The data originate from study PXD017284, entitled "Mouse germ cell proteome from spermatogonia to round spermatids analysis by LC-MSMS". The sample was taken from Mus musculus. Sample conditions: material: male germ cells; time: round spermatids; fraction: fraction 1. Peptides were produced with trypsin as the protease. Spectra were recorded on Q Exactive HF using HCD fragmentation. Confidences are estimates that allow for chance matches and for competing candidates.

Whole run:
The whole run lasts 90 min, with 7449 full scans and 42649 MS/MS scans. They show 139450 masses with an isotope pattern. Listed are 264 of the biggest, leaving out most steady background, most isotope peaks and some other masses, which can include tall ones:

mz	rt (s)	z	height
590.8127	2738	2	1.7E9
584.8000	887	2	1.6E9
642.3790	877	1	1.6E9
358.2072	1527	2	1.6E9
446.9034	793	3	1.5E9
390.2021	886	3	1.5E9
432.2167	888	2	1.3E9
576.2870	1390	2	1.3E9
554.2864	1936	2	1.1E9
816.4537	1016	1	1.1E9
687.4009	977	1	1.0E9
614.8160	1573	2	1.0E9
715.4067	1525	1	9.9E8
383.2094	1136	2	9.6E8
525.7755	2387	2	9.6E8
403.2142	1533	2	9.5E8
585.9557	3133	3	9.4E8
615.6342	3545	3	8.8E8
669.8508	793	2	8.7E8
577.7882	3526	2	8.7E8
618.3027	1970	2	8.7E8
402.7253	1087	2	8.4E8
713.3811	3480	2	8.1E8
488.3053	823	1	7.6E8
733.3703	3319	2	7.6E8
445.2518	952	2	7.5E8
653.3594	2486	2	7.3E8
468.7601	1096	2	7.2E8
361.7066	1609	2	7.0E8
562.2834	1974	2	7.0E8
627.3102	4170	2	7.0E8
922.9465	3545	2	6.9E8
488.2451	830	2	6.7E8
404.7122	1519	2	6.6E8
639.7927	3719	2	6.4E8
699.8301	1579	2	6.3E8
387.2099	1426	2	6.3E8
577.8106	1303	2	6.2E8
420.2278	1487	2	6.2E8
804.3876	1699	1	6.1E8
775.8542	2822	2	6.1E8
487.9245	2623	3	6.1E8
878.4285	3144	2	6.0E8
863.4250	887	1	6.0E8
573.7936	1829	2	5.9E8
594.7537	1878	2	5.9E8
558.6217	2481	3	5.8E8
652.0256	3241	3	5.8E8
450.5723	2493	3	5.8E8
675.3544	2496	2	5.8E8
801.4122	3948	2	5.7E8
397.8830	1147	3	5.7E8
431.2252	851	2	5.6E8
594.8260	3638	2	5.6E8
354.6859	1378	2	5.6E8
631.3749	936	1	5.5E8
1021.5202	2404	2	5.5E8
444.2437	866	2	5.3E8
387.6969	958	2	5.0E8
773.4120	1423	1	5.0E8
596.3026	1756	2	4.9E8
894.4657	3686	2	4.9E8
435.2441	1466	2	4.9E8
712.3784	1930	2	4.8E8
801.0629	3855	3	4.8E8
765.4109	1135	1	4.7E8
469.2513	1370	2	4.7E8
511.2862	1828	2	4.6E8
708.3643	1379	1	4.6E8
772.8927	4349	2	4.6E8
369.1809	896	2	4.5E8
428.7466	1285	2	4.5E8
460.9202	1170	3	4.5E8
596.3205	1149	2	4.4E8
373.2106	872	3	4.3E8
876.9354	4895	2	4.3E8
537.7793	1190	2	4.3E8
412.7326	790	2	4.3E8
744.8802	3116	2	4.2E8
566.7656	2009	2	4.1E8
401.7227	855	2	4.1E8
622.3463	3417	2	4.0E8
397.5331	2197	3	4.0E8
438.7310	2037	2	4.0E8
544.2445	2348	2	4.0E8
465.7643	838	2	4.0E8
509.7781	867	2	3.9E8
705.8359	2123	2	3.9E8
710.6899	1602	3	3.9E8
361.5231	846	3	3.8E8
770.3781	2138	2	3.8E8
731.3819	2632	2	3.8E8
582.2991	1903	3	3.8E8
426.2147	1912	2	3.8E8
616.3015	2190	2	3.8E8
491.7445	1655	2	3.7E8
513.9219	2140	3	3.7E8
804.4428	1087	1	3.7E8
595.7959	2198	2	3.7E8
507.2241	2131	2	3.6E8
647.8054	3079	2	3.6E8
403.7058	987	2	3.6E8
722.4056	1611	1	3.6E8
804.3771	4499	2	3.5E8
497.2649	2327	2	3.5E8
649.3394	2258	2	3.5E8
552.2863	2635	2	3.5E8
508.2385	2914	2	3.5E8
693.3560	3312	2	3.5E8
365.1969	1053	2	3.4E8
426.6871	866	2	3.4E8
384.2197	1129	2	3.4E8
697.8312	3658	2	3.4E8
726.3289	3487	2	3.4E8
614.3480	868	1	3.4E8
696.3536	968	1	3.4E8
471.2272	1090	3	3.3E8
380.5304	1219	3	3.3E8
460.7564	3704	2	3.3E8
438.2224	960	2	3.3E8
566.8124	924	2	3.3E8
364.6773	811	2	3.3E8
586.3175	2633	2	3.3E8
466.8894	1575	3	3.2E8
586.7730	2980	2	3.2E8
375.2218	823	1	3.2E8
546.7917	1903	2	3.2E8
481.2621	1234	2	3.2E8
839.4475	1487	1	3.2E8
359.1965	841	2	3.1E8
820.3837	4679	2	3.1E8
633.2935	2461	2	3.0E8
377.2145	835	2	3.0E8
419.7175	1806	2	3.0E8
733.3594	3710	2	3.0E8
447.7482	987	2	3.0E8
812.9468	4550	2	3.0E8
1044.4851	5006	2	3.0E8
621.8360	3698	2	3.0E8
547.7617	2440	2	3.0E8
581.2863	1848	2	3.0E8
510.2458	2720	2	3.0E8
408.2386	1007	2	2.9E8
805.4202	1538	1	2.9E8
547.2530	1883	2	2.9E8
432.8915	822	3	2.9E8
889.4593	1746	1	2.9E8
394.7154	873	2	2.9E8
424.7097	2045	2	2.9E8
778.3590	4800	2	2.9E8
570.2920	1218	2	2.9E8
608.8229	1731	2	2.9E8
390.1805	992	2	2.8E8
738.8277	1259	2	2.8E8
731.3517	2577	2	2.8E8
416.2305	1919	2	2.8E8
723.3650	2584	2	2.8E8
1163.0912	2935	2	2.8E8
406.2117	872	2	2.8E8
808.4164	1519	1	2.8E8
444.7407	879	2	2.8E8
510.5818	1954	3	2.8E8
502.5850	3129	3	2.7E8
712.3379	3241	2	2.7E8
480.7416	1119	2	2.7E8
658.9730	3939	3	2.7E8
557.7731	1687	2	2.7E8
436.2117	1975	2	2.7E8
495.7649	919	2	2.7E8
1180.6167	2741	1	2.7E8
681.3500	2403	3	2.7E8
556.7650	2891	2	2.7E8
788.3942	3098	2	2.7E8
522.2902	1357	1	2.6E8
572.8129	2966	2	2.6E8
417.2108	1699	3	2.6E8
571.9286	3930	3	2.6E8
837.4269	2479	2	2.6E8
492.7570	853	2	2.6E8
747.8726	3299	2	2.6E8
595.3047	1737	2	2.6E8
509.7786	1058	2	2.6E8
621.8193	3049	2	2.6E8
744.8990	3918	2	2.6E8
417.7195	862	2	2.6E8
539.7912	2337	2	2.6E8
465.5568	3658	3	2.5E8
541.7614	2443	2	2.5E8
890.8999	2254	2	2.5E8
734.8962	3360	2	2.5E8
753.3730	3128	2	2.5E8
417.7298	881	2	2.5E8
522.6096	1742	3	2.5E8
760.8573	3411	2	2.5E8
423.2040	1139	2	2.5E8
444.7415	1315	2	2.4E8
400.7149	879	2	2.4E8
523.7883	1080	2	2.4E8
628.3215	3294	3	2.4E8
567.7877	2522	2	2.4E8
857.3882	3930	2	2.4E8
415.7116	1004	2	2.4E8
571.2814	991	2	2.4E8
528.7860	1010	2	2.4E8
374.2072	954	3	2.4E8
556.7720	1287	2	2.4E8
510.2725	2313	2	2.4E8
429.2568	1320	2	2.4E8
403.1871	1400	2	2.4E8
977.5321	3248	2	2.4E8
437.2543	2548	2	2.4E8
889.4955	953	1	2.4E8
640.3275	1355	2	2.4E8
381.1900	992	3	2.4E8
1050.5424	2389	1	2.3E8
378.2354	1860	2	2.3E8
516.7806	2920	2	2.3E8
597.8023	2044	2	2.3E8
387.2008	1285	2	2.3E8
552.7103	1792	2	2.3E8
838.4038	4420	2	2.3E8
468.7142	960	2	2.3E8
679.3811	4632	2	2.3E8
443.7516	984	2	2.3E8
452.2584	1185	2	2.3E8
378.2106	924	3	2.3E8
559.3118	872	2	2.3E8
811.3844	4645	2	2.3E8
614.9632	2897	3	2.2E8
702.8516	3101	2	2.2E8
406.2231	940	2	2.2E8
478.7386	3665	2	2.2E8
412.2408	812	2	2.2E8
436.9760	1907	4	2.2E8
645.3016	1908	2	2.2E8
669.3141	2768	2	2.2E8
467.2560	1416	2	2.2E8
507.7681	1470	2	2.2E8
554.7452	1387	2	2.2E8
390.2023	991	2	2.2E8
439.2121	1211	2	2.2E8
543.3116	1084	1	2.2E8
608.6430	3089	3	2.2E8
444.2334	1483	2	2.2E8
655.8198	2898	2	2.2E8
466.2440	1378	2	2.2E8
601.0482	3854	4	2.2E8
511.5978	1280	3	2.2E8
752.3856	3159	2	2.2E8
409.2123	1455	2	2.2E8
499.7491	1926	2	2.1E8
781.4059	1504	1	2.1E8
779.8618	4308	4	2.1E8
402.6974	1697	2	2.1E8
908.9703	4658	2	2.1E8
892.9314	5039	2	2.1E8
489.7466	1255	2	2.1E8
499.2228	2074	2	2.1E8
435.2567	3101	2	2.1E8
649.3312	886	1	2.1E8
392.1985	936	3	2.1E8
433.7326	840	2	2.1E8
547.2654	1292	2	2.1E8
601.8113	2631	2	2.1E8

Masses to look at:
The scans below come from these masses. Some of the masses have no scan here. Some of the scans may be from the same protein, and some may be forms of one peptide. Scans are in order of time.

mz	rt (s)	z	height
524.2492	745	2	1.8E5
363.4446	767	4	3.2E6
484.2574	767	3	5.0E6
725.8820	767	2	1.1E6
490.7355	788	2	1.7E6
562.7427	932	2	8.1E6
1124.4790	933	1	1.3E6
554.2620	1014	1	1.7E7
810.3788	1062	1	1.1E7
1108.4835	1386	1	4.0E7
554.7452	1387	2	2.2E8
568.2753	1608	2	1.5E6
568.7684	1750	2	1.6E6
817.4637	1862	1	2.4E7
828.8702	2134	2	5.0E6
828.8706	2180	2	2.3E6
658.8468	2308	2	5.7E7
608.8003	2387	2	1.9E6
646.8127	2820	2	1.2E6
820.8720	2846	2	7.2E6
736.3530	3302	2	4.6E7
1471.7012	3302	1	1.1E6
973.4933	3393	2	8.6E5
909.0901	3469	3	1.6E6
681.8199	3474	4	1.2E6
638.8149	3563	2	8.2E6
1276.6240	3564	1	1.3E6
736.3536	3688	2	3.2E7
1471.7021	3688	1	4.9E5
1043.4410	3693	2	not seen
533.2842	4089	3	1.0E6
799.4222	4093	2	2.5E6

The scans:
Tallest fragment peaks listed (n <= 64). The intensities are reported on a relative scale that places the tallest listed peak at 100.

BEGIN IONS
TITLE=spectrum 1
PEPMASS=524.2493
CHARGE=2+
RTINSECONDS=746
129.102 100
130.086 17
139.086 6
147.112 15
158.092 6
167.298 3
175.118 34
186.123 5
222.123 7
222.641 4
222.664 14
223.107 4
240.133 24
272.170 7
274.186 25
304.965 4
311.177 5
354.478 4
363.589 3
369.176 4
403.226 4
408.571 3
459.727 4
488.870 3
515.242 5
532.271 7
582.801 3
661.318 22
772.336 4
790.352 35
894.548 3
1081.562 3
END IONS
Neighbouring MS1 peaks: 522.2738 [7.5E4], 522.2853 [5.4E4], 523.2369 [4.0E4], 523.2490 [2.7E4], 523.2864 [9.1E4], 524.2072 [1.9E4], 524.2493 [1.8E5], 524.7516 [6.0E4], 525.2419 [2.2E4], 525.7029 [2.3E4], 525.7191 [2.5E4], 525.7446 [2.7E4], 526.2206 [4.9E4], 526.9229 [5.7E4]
Likeliest peptide: EKEEEEVR (confident, 99%)
Fragment ions: [(175.12, "y1"), (274.19, "y2"), (403.23, "y3"), (532.27, "y4"), (661.32, "y5"), (790.35, "y6"), (459.73, "y7++"), (158.09, "y1-NH3"), (772.34, "y6-H2O"), (240.13, "b2-H2O"), (369.18, "b3-H2O"), (515.24, "precursor-H2O++")]

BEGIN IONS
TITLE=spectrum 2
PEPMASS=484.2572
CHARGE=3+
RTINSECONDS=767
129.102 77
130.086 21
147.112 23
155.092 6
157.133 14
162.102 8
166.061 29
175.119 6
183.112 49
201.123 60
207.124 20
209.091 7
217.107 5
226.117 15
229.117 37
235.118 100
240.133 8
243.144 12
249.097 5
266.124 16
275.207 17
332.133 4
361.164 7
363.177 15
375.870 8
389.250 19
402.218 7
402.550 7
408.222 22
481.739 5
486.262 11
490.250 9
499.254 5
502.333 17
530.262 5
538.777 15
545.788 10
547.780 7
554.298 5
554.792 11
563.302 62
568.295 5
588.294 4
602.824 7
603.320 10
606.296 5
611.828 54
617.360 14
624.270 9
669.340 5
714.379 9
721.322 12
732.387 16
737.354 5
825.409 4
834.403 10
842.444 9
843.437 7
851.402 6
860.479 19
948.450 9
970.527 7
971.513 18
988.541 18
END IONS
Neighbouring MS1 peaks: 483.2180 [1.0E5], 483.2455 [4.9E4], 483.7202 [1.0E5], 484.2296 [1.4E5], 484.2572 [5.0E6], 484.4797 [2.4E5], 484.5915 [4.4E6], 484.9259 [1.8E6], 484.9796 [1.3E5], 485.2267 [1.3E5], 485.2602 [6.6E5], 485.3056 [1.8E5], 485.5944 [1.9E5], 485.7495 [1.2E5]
Likeliest peptide: LDPHQKDDINKK (confident, 99%)
Fragment ions: [(147.11, "y1"), (275.21, "y2"), (389.25, "y3"), (502.33, "y4"), (617.36, "y5"), (732.39, "y6"), (860.48, "y7"), (988.54, "y8"), (563.30, "y9++"), (375.87, "y9+++"), (611.83, "y10++"), (408.22, "y10+++"), (669.34, "y11++"), (229.12, "b2"), (834.40, "b7"), (129.10, "y1-H2O"), (130.09, "y1-NH3"), (714.38, "y6-H2O"), (970.53, "y8-H2O"), (971.51, "y8-NH3"), (486.26, "y8-NH3++"), (554.30, "y9-H2O++"), (554.79, "y9-NH3++"), (602.82, "y10-H2O++"), (603.32, "y10-NH3++"), (201.12, "a2"), (207.12, "int. PH-CO"), (235.12, "int. PH"), (243.14, "int. NK"), (266.12, "int. HQ"), (363.18, "int. PHQ"), (606.30, "int. PHQKD"), (721.32, "int. PHQKDD")]

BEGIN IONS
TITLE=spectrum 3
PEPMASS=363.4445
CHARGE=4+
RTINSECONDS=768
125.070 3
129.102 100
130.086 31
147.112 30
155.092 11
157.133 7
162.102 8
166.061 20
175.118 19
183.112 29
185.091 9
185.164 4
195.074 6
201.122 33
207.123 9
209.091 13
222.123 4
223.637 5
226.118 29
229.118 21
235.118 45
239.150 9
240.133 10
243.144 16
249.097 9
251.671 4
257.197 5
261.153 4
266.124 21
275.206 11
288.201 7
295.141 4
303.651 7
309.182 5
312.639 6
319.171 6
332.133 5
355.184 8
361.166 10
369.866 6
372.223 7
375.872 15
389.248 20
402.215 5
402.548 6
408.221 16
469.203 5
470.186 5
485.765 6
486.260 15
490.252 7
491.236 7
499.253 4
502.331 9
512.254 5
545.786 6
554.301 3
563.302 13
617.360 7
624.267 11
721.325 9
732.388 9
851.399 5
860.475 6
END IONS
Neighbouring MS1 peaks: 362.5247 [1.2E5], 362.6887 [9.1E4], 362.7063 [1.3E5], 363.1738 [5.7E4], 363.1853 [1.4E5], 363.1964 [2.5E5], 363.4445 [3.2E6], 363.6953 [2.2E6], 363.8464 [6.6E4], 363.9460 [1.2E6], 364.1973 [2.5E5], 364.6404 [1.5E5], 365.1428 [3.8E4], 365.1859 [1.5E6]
Same neutral mass as scan 2, at another charge and at about the same time. The peaks in common include that scan's y3, y4, y5, y6, y7, y9++, y9+++ and y10+++.
Likeliest peptide: LDPHQKDDINKK (confident, 99%)
Fragment ions: [(147.11, "y1"), (275.21, "y2"), (389.25, "y3"), (502.33, "y4"), (251.67, "y4++"), (617.36, "y5"), (309.18, "y5++"), (732.39, "y6"), (860.48, "y7"), (563.30, "y9++"), (375.87, "y9+++"), (408.22, "y10+++"), (229.12, "b2"), (129.10, "y1-H2O"), (130.09, "y1-NH3"), (257.20, "y2-H2O"), (372.22, "y3-NH3"), (485.77, "y8-H2O++"), (486.26, "y8-NH3++"), (554.30, "y9-H2O++"), (201.12, "a2"), (721.33, "int. PHQKDD")]

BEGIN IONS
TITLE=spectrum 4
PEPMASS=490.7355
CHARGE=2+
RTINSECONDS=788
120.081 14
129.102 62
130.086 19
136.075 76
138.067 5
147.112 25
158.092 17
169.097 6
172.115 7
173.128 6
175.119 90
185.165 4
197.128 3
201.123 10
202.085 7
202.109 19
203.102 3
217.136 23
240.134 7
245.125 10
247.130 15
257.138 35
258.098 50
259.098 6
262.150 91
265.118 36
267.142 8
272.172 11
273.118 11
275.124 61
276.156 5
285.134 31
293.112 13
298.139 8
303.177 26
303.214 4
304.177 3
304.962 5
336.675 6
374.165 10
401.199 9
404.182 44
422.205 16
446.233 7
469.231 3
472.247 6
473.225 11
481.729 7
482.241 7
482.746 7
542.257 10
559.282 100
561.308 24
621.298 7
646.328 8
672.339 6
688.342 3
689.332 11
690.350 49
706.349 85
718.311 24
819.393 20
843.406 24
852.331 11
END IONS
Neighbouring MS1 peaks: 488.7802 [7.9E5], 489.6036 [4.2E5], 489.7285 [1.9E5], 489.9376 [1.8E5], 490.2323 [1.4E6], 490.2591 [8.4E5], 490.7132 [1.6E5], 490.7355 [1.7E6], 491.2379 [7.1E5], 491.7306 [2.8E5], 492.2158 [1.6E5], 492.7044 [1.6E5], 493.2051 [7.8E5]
Likeliest peptide: HHFPAESR (confident, 99%)
Fragment ions: [(175.12, "y1"), (262.15, "y2"), (559.28, "y5"), (706.35, "y6"), (843.41, "y7"), (422.21, "y7++"), (275.12, "b2"), (158.09, "y1-NH3"), (245.13, "y2-NH3"), (374.17, "y3-NH3"), (542.26, "y5-NH3"), (688.34, "y6-H2O"), (404.18, "b3-H2O"), (247.13, "a2"), (481.73, "precursor-H2O++"), (169.10, "int. PA"), (257.14, "int. HF-CO"), (285.13, "int. HF"), (298.14, "int. PAE"), (120.08, "imm F")]

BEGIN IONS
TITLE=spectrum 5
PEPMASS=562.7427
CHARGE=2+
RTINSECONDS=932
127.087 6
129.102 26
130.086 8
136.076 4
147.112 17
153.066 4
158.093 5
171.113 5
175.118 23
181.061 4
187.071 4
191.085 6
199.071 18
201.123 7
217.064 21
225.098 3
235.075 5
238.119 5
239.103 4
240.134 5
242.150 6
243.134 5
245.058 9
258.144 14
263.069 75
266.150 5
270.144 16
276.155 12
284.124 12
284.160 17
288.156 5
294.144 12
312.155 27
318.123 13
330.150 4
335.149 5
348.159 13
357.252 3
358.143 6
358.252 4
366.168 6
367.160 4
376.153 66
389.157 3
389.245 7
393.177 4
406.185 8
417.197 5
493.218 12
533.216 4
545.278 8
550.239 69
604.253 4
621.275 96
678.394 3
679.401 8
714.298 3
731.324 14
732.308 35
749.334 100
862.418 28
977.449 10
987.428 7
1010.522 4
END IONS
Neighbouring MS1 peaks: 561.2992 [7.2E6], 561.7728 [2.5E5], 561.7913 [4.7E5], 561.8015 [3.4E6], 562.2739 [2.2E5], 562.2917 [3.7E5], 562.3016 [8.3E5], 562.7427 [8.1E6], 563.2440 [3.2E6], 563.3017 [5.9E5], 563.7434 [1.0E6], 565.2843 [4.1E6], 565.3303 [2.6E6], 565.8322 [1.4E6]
Likeliest peptide: M(+15.99)DIQAGSAC(+57.02)R (confident, 99%)
Fragment ions: [(175.12, "y1"), (335.15, "y2"), (406.19, "y3"), (493.22, "y4"), (550.24, "y5"), (621.28, "y6"), (749.33, "y7"), (862.42, "y8"), (977.45, "y9"), (263.07, "b2"), (376.15, "b3"), (158.09, "y1-NH3"), (318.12, "y2-NH3"), (389.16, "y3-NH3"), (533.22, "y5-NH3"), (604.25, "y6-NH3"), (731.32, "y7-H2O"), (732.31, "y7-NH3"), (366.17, "y7-H2O++"), (199.07, "b2-CH4SO"), (245.06, "b2-H2O"), (312.16, "b3-CH4SO"), (358.14, "b3-H2O"), (235.08, "a2"), (348.16, "a3"), (242.15, "int. IQ")]

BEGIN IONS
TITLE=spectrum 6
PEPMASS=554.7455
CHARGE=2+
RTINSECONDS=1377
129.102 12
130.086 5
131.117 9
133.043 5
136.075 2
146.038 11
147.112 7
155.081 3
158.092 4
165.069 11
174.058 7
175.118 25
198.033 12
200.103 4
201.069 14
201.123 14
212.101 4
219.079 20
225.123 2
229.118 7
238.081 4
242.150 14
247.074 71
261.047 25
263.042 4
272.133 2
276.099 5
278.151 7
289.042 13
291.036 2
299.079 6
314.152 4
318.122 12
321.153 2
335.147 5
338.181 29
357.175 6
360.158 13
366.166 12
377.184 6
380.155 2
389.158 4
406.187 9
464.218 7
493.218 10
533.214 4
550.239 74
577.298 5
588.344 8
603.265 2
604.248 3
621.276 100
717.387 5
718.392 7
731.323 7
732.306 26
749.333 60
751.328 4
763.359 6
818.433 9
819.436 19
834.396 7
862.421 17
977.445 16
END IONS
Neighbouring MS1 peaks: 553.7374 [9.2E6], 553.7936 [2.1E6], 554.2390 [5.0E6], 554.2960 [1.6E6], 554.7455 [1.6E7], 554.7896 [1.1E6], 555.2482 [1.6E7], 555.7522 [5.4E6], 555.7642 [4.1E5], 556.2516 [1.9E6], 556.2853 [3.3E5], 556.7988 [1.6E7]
Against scan 5, this peptide measures about 15.99 Da lighter. Recurring here: that scan's y2, y3, y4, y5, y6, y7, y8 and y9. Shifted by that mass: that scan's b2 to 247.07, b3 to 360.16.
Likeliest peptide: MDIQAGSAC(+57.02)R (confident, 99%)
Fragment ions: [(175.12, "y1"), (335.15, "y2"), (406.19, "y3"), (493.22, "y4"), (550.24, "y5"), (621.28, "y6"), (749.33, "y7"), (862.42, "y8"), (977.45, "y9"), (247.07, "b2"), (360.16, "b3"), (158.09, "y1-NH3"), (318.12, "y2-NH3"), (389.16, "y3-NH3"), (533.21, "y5-NH3"), (603.27, "y6-H2O"), (604.25, "y6-NH3"), (731.32, "y7-H2O"), (732.31, "y7-NH3"), (366.17, "y7-H2O++"), (219.08, "a2"), (200.10, "int. QA"), (201.12, "int. DI-CO"), (229.12, "int. DI"), (242.15, "int. IQ"), (357.18, "int. DIQ"), (133.04, "imm C(cam)")]

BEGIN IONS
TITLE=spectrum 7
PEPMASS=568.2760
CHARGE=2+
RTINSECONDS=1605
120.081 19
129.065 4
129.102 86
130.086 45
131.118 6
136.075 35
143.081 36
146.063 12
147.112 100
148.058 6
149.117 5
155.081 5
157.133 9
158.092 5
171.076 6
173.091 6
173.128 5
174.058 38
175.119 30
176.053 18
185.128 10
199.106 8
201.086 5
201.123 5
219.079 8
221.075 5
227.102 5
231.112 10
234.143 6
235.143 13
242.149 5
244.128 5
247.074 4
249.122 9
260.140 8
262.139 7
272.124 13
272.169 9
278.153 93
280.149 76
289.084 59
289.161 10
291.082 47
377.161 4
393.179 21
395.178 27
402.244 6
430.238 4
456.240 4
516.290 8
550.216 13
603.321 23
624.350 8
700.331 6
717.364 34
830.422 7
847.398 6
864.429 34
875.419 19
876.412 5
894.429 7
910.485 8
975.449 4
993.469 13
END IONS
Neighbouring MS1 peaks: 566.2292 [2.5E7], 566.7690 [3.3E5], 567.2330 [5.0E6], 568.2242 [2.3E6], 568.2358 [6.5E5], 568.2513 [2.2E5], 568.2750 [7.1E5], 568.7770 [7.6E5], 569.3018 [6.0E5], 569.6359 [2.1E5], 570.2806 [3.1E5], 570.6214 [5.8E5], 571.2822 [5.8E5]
Likeliest peptide: AAEFNSNLNR (confident, 99%)
Fragment ions: [(175.12, "y1"), (289.16, "y2"), (402.24, "y3"), (516.29, "y4"), (603.32, "y5"), (717.36, "y6"), (864.43, "y7"), (993.47, "y8"), (143.08, "b2"), (272.12, "b3"), (847.40, "b8"), (158.09, "y1-NH3"), (700.33, "y6-NH3"), (244.13, "a3"), (120.08, "imm F")]

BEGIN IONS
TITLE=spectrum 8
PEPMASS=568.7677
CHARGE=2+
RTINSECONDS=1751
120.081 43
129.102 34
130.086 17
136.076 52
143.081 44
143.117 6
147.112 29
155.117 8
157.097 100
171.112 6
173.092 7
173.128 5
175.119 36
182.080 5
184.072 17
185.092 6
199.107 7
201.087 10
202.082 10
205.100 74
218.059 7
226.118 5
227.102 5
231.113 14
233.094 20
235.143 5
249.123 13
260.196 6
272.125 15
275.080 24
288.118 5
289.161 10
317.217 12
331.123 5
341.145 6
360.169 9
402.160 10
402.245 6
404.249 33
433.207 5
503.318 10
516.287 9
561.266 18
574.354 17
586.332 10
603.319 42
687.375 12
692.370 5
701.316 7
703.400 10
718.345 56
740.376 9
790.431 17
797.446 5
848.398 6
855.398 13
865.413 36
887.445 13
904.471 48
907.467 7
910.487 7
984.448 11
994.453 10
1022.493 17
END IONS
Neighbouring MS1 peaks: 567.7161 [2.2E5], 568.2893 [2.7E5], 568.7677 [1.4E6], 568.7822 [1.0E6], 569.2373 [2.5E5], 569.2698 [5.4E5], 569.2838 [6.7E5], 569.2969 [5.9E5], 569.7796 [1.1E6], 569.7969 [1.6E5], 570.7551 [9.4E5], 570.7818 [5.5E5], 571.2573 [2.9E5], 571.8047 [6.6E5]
Compared with scan 7, this peptide measures about 0.98 Da heavier. Recurring here: that scan's b2, b3, y1, y2, y3, y4 and y5. Shifted by that mass: that scan's y6 to 718.35, y7 to 865.41, y8 to 994.45.
Likeliest peptide: AAEFN(+0.98)SNLNR (confident, 99%)
Fragment ions: [(175.12, "y1"), (289.16, "y2"), (402.25, "y3"), (516.29, "y4"), (603.32, "y5"), (718.35, "y6"), (865.41, "y7"), (433.21, "y7++"), (994.45, "y8"), (143.08, "b2"), (272.13, "b3"), (701.32, "y6-NH3"), (120.08, "imm F")]

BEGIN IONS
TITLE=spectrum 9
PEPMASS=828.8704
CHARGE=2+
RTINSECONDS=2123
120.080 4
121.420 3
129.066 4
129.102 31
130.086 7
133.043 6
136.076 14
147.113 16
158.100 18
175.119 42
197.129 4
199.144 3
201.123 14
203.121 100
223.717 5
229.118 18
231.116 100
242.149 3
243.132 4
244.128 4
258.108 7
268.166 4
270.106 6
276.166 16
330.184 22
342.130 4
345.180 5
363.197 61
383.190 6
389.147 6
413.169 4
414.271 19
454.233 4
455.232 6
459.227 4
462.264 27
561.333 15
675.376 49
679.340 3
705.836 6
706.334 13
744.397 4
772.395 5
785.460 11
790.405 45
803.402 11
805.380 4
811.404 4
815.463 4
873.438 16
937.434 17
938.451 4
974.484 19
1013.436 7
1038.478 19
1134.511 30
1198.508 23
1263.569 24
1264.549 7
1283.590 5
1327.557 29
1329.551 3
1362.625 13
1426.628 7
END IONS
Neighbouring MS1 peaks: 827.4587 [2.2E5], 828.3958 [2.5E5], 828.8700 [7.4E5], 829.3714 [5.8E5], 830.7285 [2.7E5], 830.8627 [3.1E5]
Likeliest peptide: MVVEC(+57.02)TM(+15.99)N(+0.98)NVVSTR (fairly confident, 95%)
Fragment ions: [(175.12, "y1"), (276.17, "y2"), (363.20, "y3"), (462.26, "y4"), (561.33, "y5"), (675.38, "y6"), (790.41, "y7"), (937.43, "y8"), (1038.48, "y9"), (1198.51, "y10"), (1327.56, "y11"), (1426.63, "y12"), (231.12, "b2"), (330.18, "b3"), (459.23, "b4"), (772.40, "y7-H2O"), (873.44, "y8-CH4SO"), (974.48, "y9-CH4SO"), (1134.51, "y10-CH4SO"), (1362.63, "y12-CH4SO"), (203.12, "a2"), (199.14, "int. VV"), (201.12, "int. VE-CO"), (229.12, "int. VE"), (389.15, "int. VEC(+57.02)"), (133.04, "imm C(cam)")]

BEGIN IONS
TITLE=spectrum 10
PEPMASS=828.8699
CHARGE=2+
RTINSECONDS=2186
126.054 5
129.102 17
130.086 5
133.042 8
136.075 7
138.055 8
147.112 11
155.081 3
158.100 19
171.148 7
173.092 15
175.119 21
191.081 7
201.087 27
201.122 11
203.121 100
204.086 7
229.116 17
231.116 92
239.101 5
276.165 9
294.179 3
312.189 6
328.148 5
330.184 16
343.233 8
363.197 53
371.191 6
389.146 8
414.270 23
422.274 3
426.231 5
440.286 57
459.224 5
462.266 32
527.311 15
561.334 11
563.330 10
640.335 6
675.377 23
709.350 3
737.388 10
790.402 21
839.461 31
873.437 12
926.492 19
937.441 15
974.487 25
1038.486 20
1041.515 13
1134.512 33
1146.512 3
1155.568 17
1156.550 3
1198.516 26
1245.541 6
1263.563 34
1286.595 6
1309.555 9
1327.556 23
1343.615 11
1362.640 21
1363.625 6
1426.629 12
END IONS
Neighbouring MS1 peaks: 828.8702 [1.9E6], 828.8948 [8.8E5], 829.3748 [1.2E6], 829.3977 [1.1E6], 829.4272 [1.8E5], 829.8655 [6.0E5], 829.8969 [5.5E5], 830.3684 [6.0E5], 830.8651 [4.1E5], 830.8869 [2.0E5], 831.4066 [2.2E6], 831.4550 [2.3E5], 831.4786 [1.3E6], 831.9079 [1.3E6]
Same precursor as scan 9. The peaks in common include that scan's y5, y6, y7, y8, y9, y10, y11 and y12.
Likeliest peptide: MVVEC(+57.02)TM(+15.99)N(+0.98)NVVSTR (fairly confident, 95%)
Fragment ions: [(175.12, "y1"), (276.17, "y2"), (363.20, "y3"), (462.27, "y4"), (561.33, "y5"), (675.38, "y6"), (790.40, "y7"), (937.44, "y8"), (1038.49, "y9"), (1198.52, "y10"), (1327.56, "y11"), (1426.63, "y12"), (231.12, "b2"), (330.18, "b3"), (459.22, "b4"), (873.44, "y8-CH4SO"), (974.49, "y9-CH4SO"), (1134.51, "y10-CH4SO"), (1263.56, "y11-CH4SO"), (1309.56, "y11-H2O"), (203.12, "a2"), (201.12, "int. VE-CO"), (229.12, "int. VE"), (389.15, "int. VEC(+57.02)"), (133.04, "imm C(cam)")]

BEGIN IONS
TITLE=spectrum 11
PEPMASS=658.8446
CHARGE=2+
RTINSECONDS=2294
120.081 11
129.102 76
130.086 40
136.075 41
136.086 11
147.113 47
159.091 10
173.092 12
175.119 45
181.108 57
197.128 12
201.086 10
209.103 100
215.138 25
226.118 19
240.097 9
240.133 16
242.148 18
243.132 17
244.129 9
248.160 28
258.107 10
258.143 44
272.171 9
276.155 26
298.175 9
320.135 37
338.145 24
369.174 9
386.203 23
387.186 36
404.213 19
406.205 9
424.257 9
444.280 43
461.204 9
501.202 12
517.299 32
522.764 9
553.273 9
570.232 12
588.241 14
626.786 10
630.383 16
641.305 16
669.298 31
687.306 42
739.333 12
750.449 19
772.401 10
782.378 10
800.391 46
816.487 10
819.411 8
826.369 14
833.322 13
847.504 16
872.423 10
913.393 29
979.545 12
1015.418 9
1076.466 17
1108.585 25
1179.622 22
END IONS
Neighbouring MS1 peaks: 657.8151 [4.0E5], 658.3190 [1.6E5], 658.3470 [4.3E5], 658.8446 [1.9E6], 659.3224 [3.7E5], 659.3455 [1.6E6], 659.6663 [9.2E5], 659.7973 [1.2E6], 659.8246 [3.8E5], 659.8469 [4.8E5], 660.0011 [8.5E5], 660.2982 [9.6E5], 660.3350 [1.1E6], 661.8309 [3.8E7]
Likeliest peptide: HAEYSVILQEK (confident, 99%)
Fragment ions: [(147.11, "y1"), (276.16, "y2"), (404.21, "y3"), (517.30, "y4"), (630.38, "y5"), (816.49, "y7"), (979.55, "y8"), (1108.59, "y9"), (1179.62, "y10"), (209.10, "b2"), (338.15, "b3"), (501.20, "b4"), (588.24, "b5"), (687.31, "b6"), (800.39, "b7"), (129.10, "y1-H2O"), (130.09, "y1-NH3"), (258.14, "y2-H2O"), (386.20, "y3-H2O"), (387.19, "y3-NH3"), (320.14, "b3-H2O"), (570.23, "b5-H2O"), (669.30, "b6-H2O"), (782.38, "b7-H2O"), (181.11, "a2"), (772.40, "a7"), (173.09, "int. AE-CO"), (201.09, "int. AE"), (240.10, "int. QE-H2O"), (242.15, "int. LQ"), (258.11, "int. QE"), (136.08, "imm Y")]

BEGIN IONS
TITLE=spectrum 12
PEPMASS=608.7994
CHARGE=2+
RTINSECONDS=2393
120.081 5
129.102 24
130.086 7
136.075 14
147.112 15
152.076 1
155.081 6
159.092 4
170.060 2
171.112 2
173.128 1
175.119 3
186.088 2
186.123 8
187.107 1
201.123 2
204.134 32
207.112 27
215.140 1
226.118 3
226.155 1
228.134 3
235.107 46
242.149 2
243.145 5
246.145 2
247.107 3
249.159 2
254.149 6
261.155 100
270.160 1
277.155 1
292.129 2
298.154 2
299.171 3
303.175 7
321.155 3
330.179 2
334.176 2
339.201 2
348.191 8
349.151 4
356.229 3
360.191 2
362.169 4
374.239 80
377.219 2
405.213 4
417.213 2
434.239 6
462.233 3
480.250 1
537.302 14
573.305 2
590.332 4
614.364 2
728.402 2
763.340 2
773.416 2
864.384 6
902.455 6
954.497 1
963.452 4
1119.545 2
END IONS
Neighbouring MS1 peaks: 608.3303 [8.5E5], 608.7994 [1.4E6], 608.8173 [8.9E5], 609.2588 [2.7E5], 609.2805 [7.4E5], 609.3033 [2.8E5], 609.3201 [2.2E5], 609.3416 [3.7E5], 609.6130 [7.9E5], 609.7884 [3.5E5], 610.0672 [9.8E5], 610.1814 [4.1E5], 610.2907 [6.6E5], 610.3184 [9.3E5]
Likeliest peptide: PGVVTC(+57.02)LDEAR (leaning, 80%)
Fragment ions: [(175.12, "y1"), (763.34, "y6"), (864.38, "y7"), (963.45, "y8"), (1119.55, "y10"), (155.08, "b2"), (254.15, "b3"), (226.16, "a3")]

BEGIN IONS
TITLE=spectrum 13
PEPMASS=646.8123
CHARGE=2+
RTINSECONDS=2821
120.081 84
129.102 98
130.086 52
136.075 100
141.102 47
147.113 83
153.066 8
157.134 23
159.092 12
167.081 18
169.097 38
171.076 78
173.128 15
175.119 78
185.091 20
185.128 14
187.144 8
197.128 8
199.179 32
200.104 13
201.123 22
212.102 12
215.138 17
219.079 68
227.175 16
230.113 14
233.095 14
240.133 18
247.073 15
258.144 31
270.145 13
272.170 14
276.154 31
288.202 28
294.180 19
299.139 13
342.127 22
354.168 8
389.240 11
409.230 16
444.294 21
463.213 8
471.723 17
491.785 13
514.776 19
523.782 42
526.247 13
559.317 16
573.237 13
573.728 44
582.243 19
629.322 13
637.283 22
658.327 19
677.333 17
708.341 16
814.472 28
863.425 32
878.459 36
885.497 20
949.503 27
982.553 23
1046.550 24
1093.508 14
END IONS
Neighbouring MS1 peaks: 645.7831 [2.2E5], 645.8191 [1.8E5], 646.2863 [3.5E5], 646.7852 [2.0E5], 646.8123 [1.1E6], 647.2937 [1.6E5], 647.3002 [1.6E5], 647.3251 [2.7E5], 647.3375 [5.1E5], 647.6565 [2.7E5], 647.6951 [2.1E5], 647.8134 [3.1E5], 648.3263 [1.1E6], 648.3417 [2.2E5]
Likeliest peptide: DMPATQM(+15.99)LLEK (confident, 99%)
Fragment ions: [(147.11, "y1"), (276.15, "y2"), (389.24, "y3"), (878.46, "y7"), (949.50, "y8"), (1046.55, "y9"), (523.78, "y9++"), (247.07, "b2"), (129.10, "y1-H2O"), (130.09, "y1-NH3"), (258.14, "y2-H2O"), (885.50, "y8-CH4SO"), (982.55, "y9-CH4SO"), (514.78, "y9-H2O++"), (219.08, "a2"), (270.15, "int. PAT")]

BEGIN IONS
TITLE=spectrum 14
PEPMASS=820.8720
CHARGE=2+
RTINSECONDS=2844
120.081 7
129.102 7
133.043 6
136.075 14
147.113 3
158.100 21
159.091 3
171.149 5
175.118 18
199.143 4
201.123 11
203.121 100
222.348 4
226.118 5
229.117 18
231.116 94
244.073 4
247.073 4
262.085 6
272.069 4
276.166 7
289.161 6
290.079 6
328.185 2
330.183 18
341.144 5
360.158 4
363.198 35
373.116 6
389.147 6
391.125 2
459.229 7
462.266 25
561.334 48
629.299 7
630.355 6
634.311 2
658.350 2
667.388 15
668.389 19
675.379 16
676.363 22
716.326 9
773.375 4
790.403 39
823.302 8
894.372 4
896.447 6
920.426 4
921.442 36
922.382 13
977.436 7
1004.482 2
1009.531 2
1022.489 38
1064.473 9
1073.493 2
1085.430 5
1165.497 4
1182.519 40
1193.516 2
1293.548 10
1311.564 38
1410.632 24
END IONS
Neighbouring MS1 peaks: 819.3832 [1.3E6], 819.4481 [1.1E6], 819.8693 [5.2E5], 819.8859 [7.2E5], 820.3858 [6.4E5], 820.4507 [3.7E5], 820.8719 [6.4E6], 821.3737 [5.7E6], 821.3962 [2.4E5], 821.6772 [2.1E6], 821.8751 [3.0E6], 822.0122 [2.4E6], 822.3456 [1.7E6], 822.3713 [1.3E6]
Compared with scan 10, this peptide measures about 16.00 Da lighter. The peaks in common include scan 10's b3, b4, y1, y2, y3, y4, y5 and y7. Shifted by that mass: that scan's y8 to 921.44, y9 to 1022.49, y10 to 1182.52, y11 to 1311.56, y12 to 1410.63.
Likeliest peptide: MVVEC(+57.02)TMNN(+0.98)VVSTR (tentative, 55%) or MVVEC(+57.02)TMN(+0.98)NVVSTR (tentative, 45%)
Too few site-determining ions to place the modification firmly.
Fragment ions, taking the likeliest candidate: [(175.12, "y1"), (276.17, "y2"), (363.20, "y3"), (462.27, "y4"), (561.33, "y5"), (676.36, "y6"), (790.40, "y7"), (921.44, "y8"), (1022.49, "y9"), (1182.52, "y10"), (1311.56, "y11"), (1410.63, "y12"), (231.12, "b2"), (330.18, "b3"), (459.23, "b4"), (658.35, "y6-H2O"), (773.38, "y7-NH3"), (1004.48, "y9-H2O"), (1165.50, "y10-NH3"), (1293.55, "y11-H2O"), (203.12, "a2"), (171.15, "int. VV-CO"), (199.14, "int. VV"), (201.12, "int. VE-CO"), (229.12, "int. VE"), (244.07, "int. C(+57.02)T-H2O"), (262.09, "int. C(+57.02)T"), (272.07, "int. EC(+57.02)-H2O"), (290.08, "int. EC(+57.02)"), (328.19, "int. VVE"), (373.12, "int. EC(+57.02)T-H2O"), (389.15, "int. VEC(+57.02)"), (391.13, "int. EC(+57.02)T"), (133.04, "imm C(cam)")]

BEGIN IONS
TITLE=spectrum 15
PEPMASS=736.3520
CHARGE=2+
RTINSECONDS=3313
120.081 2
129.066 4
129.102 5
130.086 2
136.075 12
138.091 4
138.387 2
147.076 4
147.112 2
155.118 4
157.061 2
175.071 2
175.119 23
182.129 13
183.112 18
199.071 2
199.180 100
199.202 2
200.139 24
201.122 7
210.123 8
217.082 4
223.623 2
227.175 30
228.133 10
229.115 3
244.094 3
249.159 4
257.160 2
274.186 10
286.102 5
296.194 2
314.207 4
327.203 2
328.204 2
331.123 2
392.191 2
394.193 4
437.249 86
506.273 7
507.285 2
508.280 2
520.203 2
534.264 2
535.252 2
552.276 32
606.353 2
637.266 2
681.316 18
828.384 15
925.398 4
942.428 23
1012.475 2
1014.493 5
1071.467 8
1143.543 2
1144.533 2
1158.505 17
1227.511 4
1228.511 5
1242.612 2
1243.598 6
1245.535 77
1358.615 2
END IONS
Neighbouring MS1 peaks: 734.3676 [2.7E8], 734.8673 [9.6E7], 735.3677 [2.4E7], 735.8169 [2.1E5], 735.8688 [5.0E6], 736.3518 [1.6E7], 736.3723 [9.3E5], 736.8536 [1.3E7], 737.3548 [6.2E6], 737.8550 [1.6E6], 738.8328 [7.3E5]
Likeliest peptide: LISSENFEN(+0.98)YVR (confident, 99%)
Fragment ions: [(175.12, "y1"), (274.19, "y2"), (437.25, "y3"), (552.28, "y4"), (681.32, "y5"), (828.38, "y6"), (942.43, "y7"), (1071.47, "y8"), (1158.51, "y9"), (1245.54, "y10"), (1358.62, "y11"), (227.18, "b2"), (314.21, "b3"), (257.16, "y2-NH3"), (534.26, "y4-H2O"), (535.25, "y4-NH3"), (925.40, "y7-NH3"), (1227.51, "y10-H2O"), (1228.51, "y10-NH3"), (296.19, "b3-H2O"), (199.18, "a2"), (147.08, "int. SS-CO"), (157.06, "int. SS-H2O"), (175.07, "int. SS"), (183.11, "int. IS-H2O"), (199.07, "int. SE-H2O"), (201.12, "int. IS"), (217.08, "int. SE"), (331.12, "int. SEN"), (520.20, "int. ENFE"), (120.08, "imm F"), (136.08, "imm Y")]

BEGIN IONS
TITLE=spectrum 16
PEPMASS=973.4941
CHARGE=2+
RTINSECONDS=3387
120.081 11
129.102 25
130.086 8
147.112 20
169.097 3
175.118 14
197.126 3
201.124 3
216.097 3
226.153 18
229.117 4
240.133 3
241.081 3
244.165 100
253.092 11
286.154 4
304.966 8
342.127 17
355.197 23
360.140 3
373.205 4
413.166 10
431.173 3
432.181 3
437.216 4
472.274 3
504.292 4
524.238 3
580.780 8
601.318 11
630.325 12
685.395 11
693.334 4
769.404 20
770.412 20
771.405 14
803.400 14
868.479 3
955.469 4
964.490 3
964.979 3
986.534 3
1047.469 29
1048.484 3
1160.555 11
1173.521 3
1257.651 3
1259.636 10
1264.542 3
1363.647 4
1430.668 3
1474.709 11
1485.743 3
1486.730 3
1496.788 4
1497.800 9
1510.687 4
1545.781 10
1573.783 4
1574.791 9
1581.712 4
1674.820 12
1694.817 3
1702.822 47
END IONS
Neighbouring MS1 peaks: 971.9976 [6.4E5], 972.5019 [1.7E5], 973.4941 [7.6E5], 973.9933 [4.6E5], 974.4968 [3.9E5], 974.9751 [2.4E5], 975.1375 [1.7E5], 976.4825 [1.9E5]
Likeliest peptide: RVTFPSDEDIVSGAVEPK (confident, 99%)
Fragment ions: [(147.11, "y1"), (244.17, "y2"), (373.21, "y3"), (472.27, "y4"), (504.29, "b4"), (803.40, "b7"), (1047.47, "b9"), (524.24, "b9++"), (1160.56, "b10"), (580.78, "b10++"), (1259.64, "b11"), (1474.71, "b14"), (1573.78, "b15"), (1702.82, "b16"), (129.10, "y1-H2O"), (130.09, "y1-NH3"), (226.15, "y2-H2O"), (355.20, "y3-H2O"), (769.40, "y8-NH3"), (693.33, "b13-H2O++"), (1545.78, "a15"), (1674.82, "a16"), (964.49, "precursor-H2O++"), (964.98, "precursor-NH3++"), (201.12, "int. VT"), (216.10, "int. SGA"), (229.12, "int. DI"), (120.08, "imm F")]

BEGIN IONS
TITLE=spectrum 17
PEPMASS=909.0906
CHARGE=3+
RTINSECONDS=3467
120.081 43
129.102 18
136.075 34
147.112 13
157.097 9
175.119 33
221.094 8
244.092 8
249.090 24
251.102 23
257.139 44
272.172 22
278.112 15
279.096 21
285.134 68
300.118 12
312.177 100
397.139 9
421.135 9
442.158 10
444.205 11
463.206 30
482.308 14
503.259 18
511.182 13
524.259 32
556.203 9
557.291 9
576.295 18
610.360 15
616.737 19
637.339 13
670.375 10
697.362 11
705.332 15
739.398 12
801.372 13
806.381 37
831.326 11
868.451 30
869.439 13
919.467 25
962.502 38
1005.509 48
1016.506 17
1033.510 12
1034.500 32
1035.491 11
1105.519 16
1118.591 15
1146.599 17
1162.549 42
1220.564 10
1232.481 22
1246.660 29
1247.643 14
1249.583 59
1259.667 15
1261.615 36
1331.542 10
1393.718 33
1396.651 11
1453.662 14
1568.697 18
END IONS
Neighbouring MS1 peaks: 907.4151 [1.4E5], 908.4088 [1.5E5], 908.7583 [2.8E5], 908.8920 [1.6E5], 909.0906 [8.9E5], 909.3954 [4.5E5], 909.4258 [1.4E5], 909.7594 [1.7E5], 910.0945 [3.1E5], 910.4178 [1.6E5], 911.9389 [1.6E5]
Likeliest peptide: HFSQSEDTGNEVFGALHEEQPLPR with an M+1 precursor (confident, 99%)
Fragment ions: [(175.12, "y1"), (272.17, "y2"), (482.31, "y4"), (610.36, "y5"), (739.40, "y6"), (868.45, "y7"), (1005.51, "y8"), (503.26, "y8++"), (1118.59, "y9"), (1246.66, "y11"), (1393.72, "y12"), (697.36, "y12++"), (1220.56, "y22++"), (285.13, "b2"), (831.33, "b7"), (1232.48, "b11"), (616.74, "b11++"), (1331.54, "b12"), (257.14, "a2"), (120.08, "imm F")]

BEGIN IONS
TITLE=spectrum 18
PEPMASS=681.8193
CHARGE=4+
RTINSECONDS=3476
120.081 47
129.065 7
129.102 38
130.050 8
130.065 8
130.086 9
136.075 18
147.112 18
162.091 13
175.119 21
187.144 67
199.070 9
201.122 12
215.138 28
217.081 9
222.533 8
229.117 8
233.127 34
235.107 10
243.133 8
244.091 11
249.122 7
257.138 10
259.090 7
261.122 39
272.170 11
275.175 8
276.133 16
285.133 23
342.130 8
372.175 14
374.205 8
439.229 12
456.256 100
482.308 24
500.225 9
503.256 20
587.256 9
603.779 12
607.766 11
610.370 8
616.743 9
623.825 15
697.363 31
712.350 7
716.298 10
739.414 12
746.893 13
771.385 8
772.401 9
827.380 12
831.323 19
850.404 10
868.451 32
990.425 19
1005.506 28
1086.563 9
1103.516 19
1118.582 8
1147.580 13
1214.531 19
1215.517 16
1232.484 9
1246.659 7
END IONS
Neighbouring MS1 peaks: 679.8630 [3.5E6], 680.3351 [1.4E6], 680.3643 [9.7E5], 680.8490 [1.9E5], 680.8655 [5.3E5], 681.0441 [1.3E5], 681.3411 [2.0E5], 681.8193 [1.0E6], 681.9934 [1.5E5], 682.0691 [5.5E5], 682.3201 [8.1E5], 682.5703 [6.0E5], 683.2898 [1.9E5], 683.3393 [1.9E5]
Likeliest peptide: HFSQSEDTGNEVFGALHEEQPLPR (confident, 99%)
Fragment ions: [(175.12, "y1"), (272.17, "y2"), (482.31, "y4"), (610.37, "y5"), (739.41, "y6"), (868.45, "y7"), (1005.51, "y8"), (503.26, "y8++"), (1118.58, "y9"), (1246.66, "y11"), (623.83, "y11++"), (697.36, "y12++"), (746.89, "y13++"), (285.13, "b2"), (500.23, "b4"), (587.26, "b5"), (716.30, "b6"), (831.32, "b7"), (1232.48, "b11"), (616.74, "b11++"), (257.14, "a2"), (276.13, "int. FGA"), (120.08, "imm F")]

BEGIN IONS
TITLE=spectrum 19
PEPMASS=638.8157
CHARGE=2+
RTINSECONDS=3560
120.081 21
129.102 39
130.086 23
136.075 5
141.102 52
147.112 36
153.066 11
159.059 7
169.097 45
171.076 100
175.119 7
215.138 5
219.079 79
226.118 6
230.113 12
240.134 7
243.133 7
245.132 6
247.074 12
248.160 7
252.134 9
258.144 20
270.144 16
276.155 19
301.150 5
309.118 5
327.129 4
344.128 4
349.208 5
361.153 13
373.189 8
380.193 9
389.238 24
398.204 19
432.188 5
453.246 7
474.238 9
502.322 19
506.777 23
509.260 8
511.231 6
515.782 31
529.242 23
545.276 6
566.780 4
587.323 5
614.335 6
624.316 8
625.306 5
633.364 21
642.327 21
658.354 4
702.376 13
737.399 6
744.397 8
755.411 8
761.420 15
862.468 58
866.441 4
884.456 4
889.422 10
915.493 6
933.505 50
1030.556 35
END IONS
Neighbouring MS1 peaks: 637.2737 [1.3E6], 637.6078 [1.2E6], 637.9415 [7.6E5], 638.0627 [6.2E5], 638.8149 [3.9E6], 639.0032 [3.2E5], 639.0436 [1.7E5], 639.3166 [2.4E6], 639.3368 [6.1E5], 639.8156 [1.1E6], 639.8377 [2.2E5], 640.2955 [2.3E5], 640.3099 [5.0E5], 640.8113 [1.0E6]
Relative to scan 13, this peptide measures about 15.99 Da lighter. Recurring here: scan 13's b2, y1, y2 and y3. Shifted by that mass, divided by the ion's charge: that scan's y7 to 862.47, y8 to 933.51, y9 to 1030.56, y9++ to 515.78.
Likeliest peptide: DMPATQMLLEK (confident, 99%)
Fragment ions: [(147.11, "y1"), (276.16, "y2"), (389.24, "y3"), (502.32, "y4"), (633.36, "y5"), (761.42, "y6"), (862.47, "y7"), (933.51, "y8"), (1030.56, "y9"), (515.78, "y9++"), (247.07, "b2"), (344.13, "b3"), (129.10, "y1-H2O"), (130.09, "y1-NH3"), (258.14, "y2-H2O"), (744.40, "y6-NH3"), (915.49, "y8-H2O"), (506.78, "y9-H2O++"), (219.08, "a2"), (141.10, "int. PA-CO"), (169.10, "int. PA"), (215.14, "int. LE-CO"), (230.11, "int. TQ"), (243.13, "int. LE"), (245.13, "int. ML"), (252.13, "int. PAT-H2O"), (270.14, "int. PAT"), (301.15, "int. ATQ"), (361.15, "int. TQM"), (373.19, "int. QML"), (398.20, "int. PATQ"), (432.19, "int. ATQM"), (474.24, "int. TQML"), (529.24, "int. PATQM"), (642.33, "int. PATQML")]

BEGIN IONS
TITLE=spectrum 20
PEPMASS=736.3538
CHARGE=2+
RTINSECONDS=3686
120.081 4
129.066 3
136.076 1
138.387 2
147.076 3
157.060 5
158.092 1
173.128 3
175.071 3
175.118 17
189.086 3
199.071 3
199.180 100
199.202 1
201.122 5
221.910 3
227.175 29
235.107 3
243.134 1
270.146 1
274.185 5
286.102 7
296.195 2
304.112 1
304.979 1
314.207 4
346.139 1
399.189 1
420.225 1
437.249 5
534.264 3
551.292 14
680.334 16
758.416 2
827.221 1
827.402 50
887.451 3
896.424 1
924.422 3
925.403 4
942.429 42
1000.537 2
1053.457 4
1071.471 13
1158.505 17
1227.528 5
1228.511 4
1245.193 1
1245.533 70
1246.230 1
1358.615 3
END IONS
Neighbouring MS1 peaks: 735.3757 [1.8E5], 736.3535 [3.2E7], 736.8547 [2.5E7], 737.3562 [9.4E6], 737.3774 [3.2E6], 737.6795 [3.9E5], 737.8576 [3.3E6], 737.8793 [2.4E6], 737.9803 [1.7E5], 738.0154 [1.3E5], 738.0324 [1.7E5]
Same precursor as scan 15, but 6 min later. A modification may sit on another residue here, which would move the fragments between the two sites. Shared peaks include that scan's y1, y2, y3, y7, y8, y9, y10 and y11.
Likeliest peptide: LISSEN(+0.98)FENYVR (confident, 99%)
Fragment ions: [(175.12, "y1"), (274.19, "y2"), (437.25, "y3"), (551.29, "y4"), (680.33, "y5"), (827.40, "y6"), (942.43, "y7"), (1071.47, "y8"), (1158.51, "y9"), (1245.53, "y10"), (1358.62, "y11"), (227.18, "b2"), (314.21, "b3"), (158.09, "y1-NH3"), (420.23, "y3-NH3"), (534.26, "y4-NH3"), (924.42, "y7-H2O"), (925.40, "y7-NH3"), (1053.46, "y8-H2O"), (1227.53, "y10-H2O"), (1228.51, "y10-NH3"), (296.20, "b3-H2O"), (199.18, "a2"), (147.08, "int. SS-CO"), (157.06, "int. SS-H2O"), (173.13, "int. IS-CO"), (175.07, "int. SS"), (201.12, "int. IS"), (286.10, "int. SSE-H2O"), (304.11, "int. SSE"), (120.08, "imm F"), (136.08, "imm Y")]

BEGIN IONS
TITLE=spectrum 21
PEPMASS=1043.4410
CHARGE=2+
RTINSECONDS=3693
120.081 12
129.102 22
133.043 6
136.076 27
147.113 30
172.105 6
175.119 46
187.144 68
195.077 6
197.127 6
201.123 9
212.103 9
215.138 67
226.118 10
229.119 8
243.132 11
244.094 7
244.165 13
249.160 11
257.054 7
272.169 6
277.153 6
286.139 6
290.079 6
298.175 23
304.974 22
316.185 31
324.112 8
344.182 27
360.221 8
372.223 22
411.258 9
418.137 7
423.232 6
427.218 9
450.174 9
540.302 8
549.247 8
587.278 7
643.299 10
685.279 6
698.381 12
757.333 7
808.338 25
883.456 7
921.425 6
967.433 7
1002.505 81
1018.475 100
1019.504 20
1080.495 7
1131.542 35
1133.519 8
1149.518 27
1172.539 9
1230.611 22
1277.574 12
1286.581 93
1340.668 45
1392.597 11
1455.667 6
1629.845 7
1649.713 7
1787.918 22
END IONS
Likeliest peptide: LYC(+57.02)EQDQMPIC(+57.02)VVC(+57.02)DR (confident, 99%)
Fragment ions: [(175.12, "y1"), (450.17, "y3"), (549.25, "y4"), (808.34, "y6"), (921.43, "y7"), (1018.48, "y8"), (1149.52, "y9"), (1277.57, "y10"), (1392.60, "y11"), (1649.71, "y13"), (277.15, "b2"), (249.16, "a2"), (418.14, "int. C(+57.02)EQ"), (133.04, "imm C(cam)"), (136.08, "imm Y")]

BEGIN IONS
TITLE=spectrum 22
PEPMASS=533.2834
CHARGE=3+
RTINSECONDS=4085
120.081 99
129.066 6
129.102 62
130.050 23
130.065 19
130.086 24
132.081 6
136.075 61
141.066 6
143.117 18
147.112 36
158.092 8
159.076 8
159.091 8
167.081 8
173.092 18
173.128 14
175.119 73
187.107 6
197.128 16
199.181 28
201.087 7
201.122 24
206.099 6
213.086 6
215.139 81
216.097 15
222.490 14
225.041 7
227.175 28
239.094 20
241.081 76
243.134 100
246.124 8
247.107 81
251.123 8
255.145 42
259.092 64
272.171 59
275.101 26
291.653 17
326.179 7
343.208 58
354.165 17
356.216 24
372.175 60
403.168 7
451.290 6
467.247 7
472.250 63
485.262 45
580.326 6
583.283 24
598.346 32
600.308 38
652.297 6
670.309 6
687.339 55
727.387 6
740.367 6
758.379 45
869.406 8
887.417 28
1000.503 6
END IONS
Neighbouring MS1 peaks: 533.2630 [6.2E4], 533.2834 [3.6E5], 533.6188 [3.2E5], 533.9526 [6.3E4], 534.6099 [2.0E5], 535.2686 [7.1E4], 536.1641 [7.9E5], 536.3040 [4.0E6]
Likeliest peptide: LEELLLEASQEAPR (confident, 99%)
Fragment ions: [(175.12, "y1"), (272.17, "y2"), (343.21, "y3"), (472.25, "y4"), (600.31, "y5"), (687.34, "y6"), (758.38, "y7"), (887.42, "y8"), (1000.50, "y9"), (243.13, "b2"), (372.18, "b3"), (485.26, "b4"), (598.35, "b5"), (158.09, "y1-NH3"), (255.15, "y2-NH3"), (326.18, "y3-NH3"), (583.28, "y5-NH3"), (291.65, "y5-H2O++"), (670.31, "y6-NH3"), (740.37, "y7-H2O"), (869.41, "y8-H2O"), (354.17, "b3-H2O"), (467.25, "b4-H2O"), (215.14, "a2"), (141.07, "int. AS-H2O"), (159.08, "int. AS"), (173.09, "int. EA-CO"), (199.18, "int. LL-CO"), (201.09, "int. EA"), (216.10, "int. SQ"), (227.18, "int. LL"), (241.08, "int. EE-H2O"), (259.09, "int. EE"), (356.22, "int. ELL")]

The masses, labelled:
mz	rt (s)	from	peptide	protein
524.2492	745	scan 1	EKEEEEVR	Dnajc2
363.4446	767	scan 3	LDPHQKDDINKK	Dnajc2
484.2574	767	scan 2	LDPHQKDDINKK	Dnajc2
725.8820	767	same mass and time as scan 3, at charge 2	LDPHQKDDINKK	Dnajc2
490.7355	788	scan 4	HHFPAESR	Tinf2
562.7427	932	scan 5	M(+15.99)DIQAGSAC(+57.02)R	Fabp9
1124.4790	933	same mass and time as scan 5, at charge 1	M(+15.99)DIQAGSAC(+57.02)R	Fabp9
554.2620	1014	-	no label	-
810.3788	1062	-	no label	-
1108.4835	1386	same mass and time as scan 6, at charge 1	MDIQAGSAC(+57.02)R	Fabp9
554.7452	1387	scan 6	MDIQAGSAC(+57.02)R	Fabp9
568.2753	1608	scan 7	AAEFNSNLNR	Phf10
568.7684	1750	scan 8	AAEFN(+0.98)SNLNR	Phf10
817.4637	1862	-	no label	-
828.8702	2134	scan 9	MVVEC(+57.02)TM(+15.99)N(+0.98)NVVSTR	Fabp9
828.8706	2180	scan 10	MVVEC(+57.02)TM(+15.99)N(+0.98)NVVSTR	Fabp9
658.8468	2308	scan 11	HAEYSVILQEK	Phf10
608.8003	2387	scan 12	PGVVTC(+57.02)LDEAR (uncertain)	Uba1, if the peptide is right
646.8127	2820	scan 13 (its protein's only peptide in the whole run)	DMPATQM(+15.99)LLEK	Strada (rests on one peptide)
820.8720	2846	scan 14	MVVEC(+57.02)TMNN(+0.98)VVSTR (site uncertain)	Fabp9
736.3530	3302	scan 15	LISSENFEN(+0.98)YVR	Fabp9
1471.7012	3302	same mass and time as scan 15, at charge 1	LISSENFEN(+0.98)YVR	Fabp9
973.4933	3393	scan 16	RVTFPSDEDIVSGAVEPK	Ppp1r37
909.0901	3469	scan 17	HFSQSEDTGNEVFGALHEEQPLPR with an M+1 precursor	Ralgapa1
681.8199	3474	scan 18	HFSQSEDTGNEVFGALHEEQPLPR	Ralgapa1
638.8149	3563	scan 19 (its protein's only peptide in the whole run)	DMPATQMLLEK	Strada (rests on one peptide)
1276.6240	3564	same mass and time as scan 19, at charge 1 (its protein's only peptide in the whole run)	DMPATQMLLEK	Strada (rests on one peptide)
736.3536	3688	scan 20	LISSEN(+0.98)FENYVR	Fabp9
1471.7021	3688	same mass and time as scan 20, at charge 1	LISSEN(+0.98)FENYVR	Fabp9
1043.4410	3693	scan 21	LYC(+57.02)EQDQMPIC(+57.02)VVC(+57.02)DR	Trim27
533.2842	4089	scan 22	LEELLLEASQEAPR	Ppp1r37
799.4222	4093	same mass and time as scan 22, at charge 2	LEELLLEASQEAPR	Ppp1r37

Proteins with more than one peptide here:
- Scans 1, 2 and 3: 2 peptides of DnaJ homolog subfamily C member 2 (Dnajc2, P54103). These scans cover residues 325-332 and 509-520 of its 621 residues.
- Scans 5, 6, 9, 10, 14, 15 and 20: 3 peptides of Fatty acid-binding protein 9 (Fabp9, O08716). These scans cover residues 11-22, 50-59 and 114-127 of its 132 residues.
- Scans 7, 8 and 11: 2 peptides of PHD finger protein 10 (Phf10, Q9D8M7). These scans cover residues 157-167 and 206-215 of its 497 residues.
- Scans 16 and 22: 2 peptides of Protein phosphatase 1 regulatory subunit 37 (Ppp1r37, Q8BKR5). These scans cover residues 51-68 and 696-709 of its 712 residues.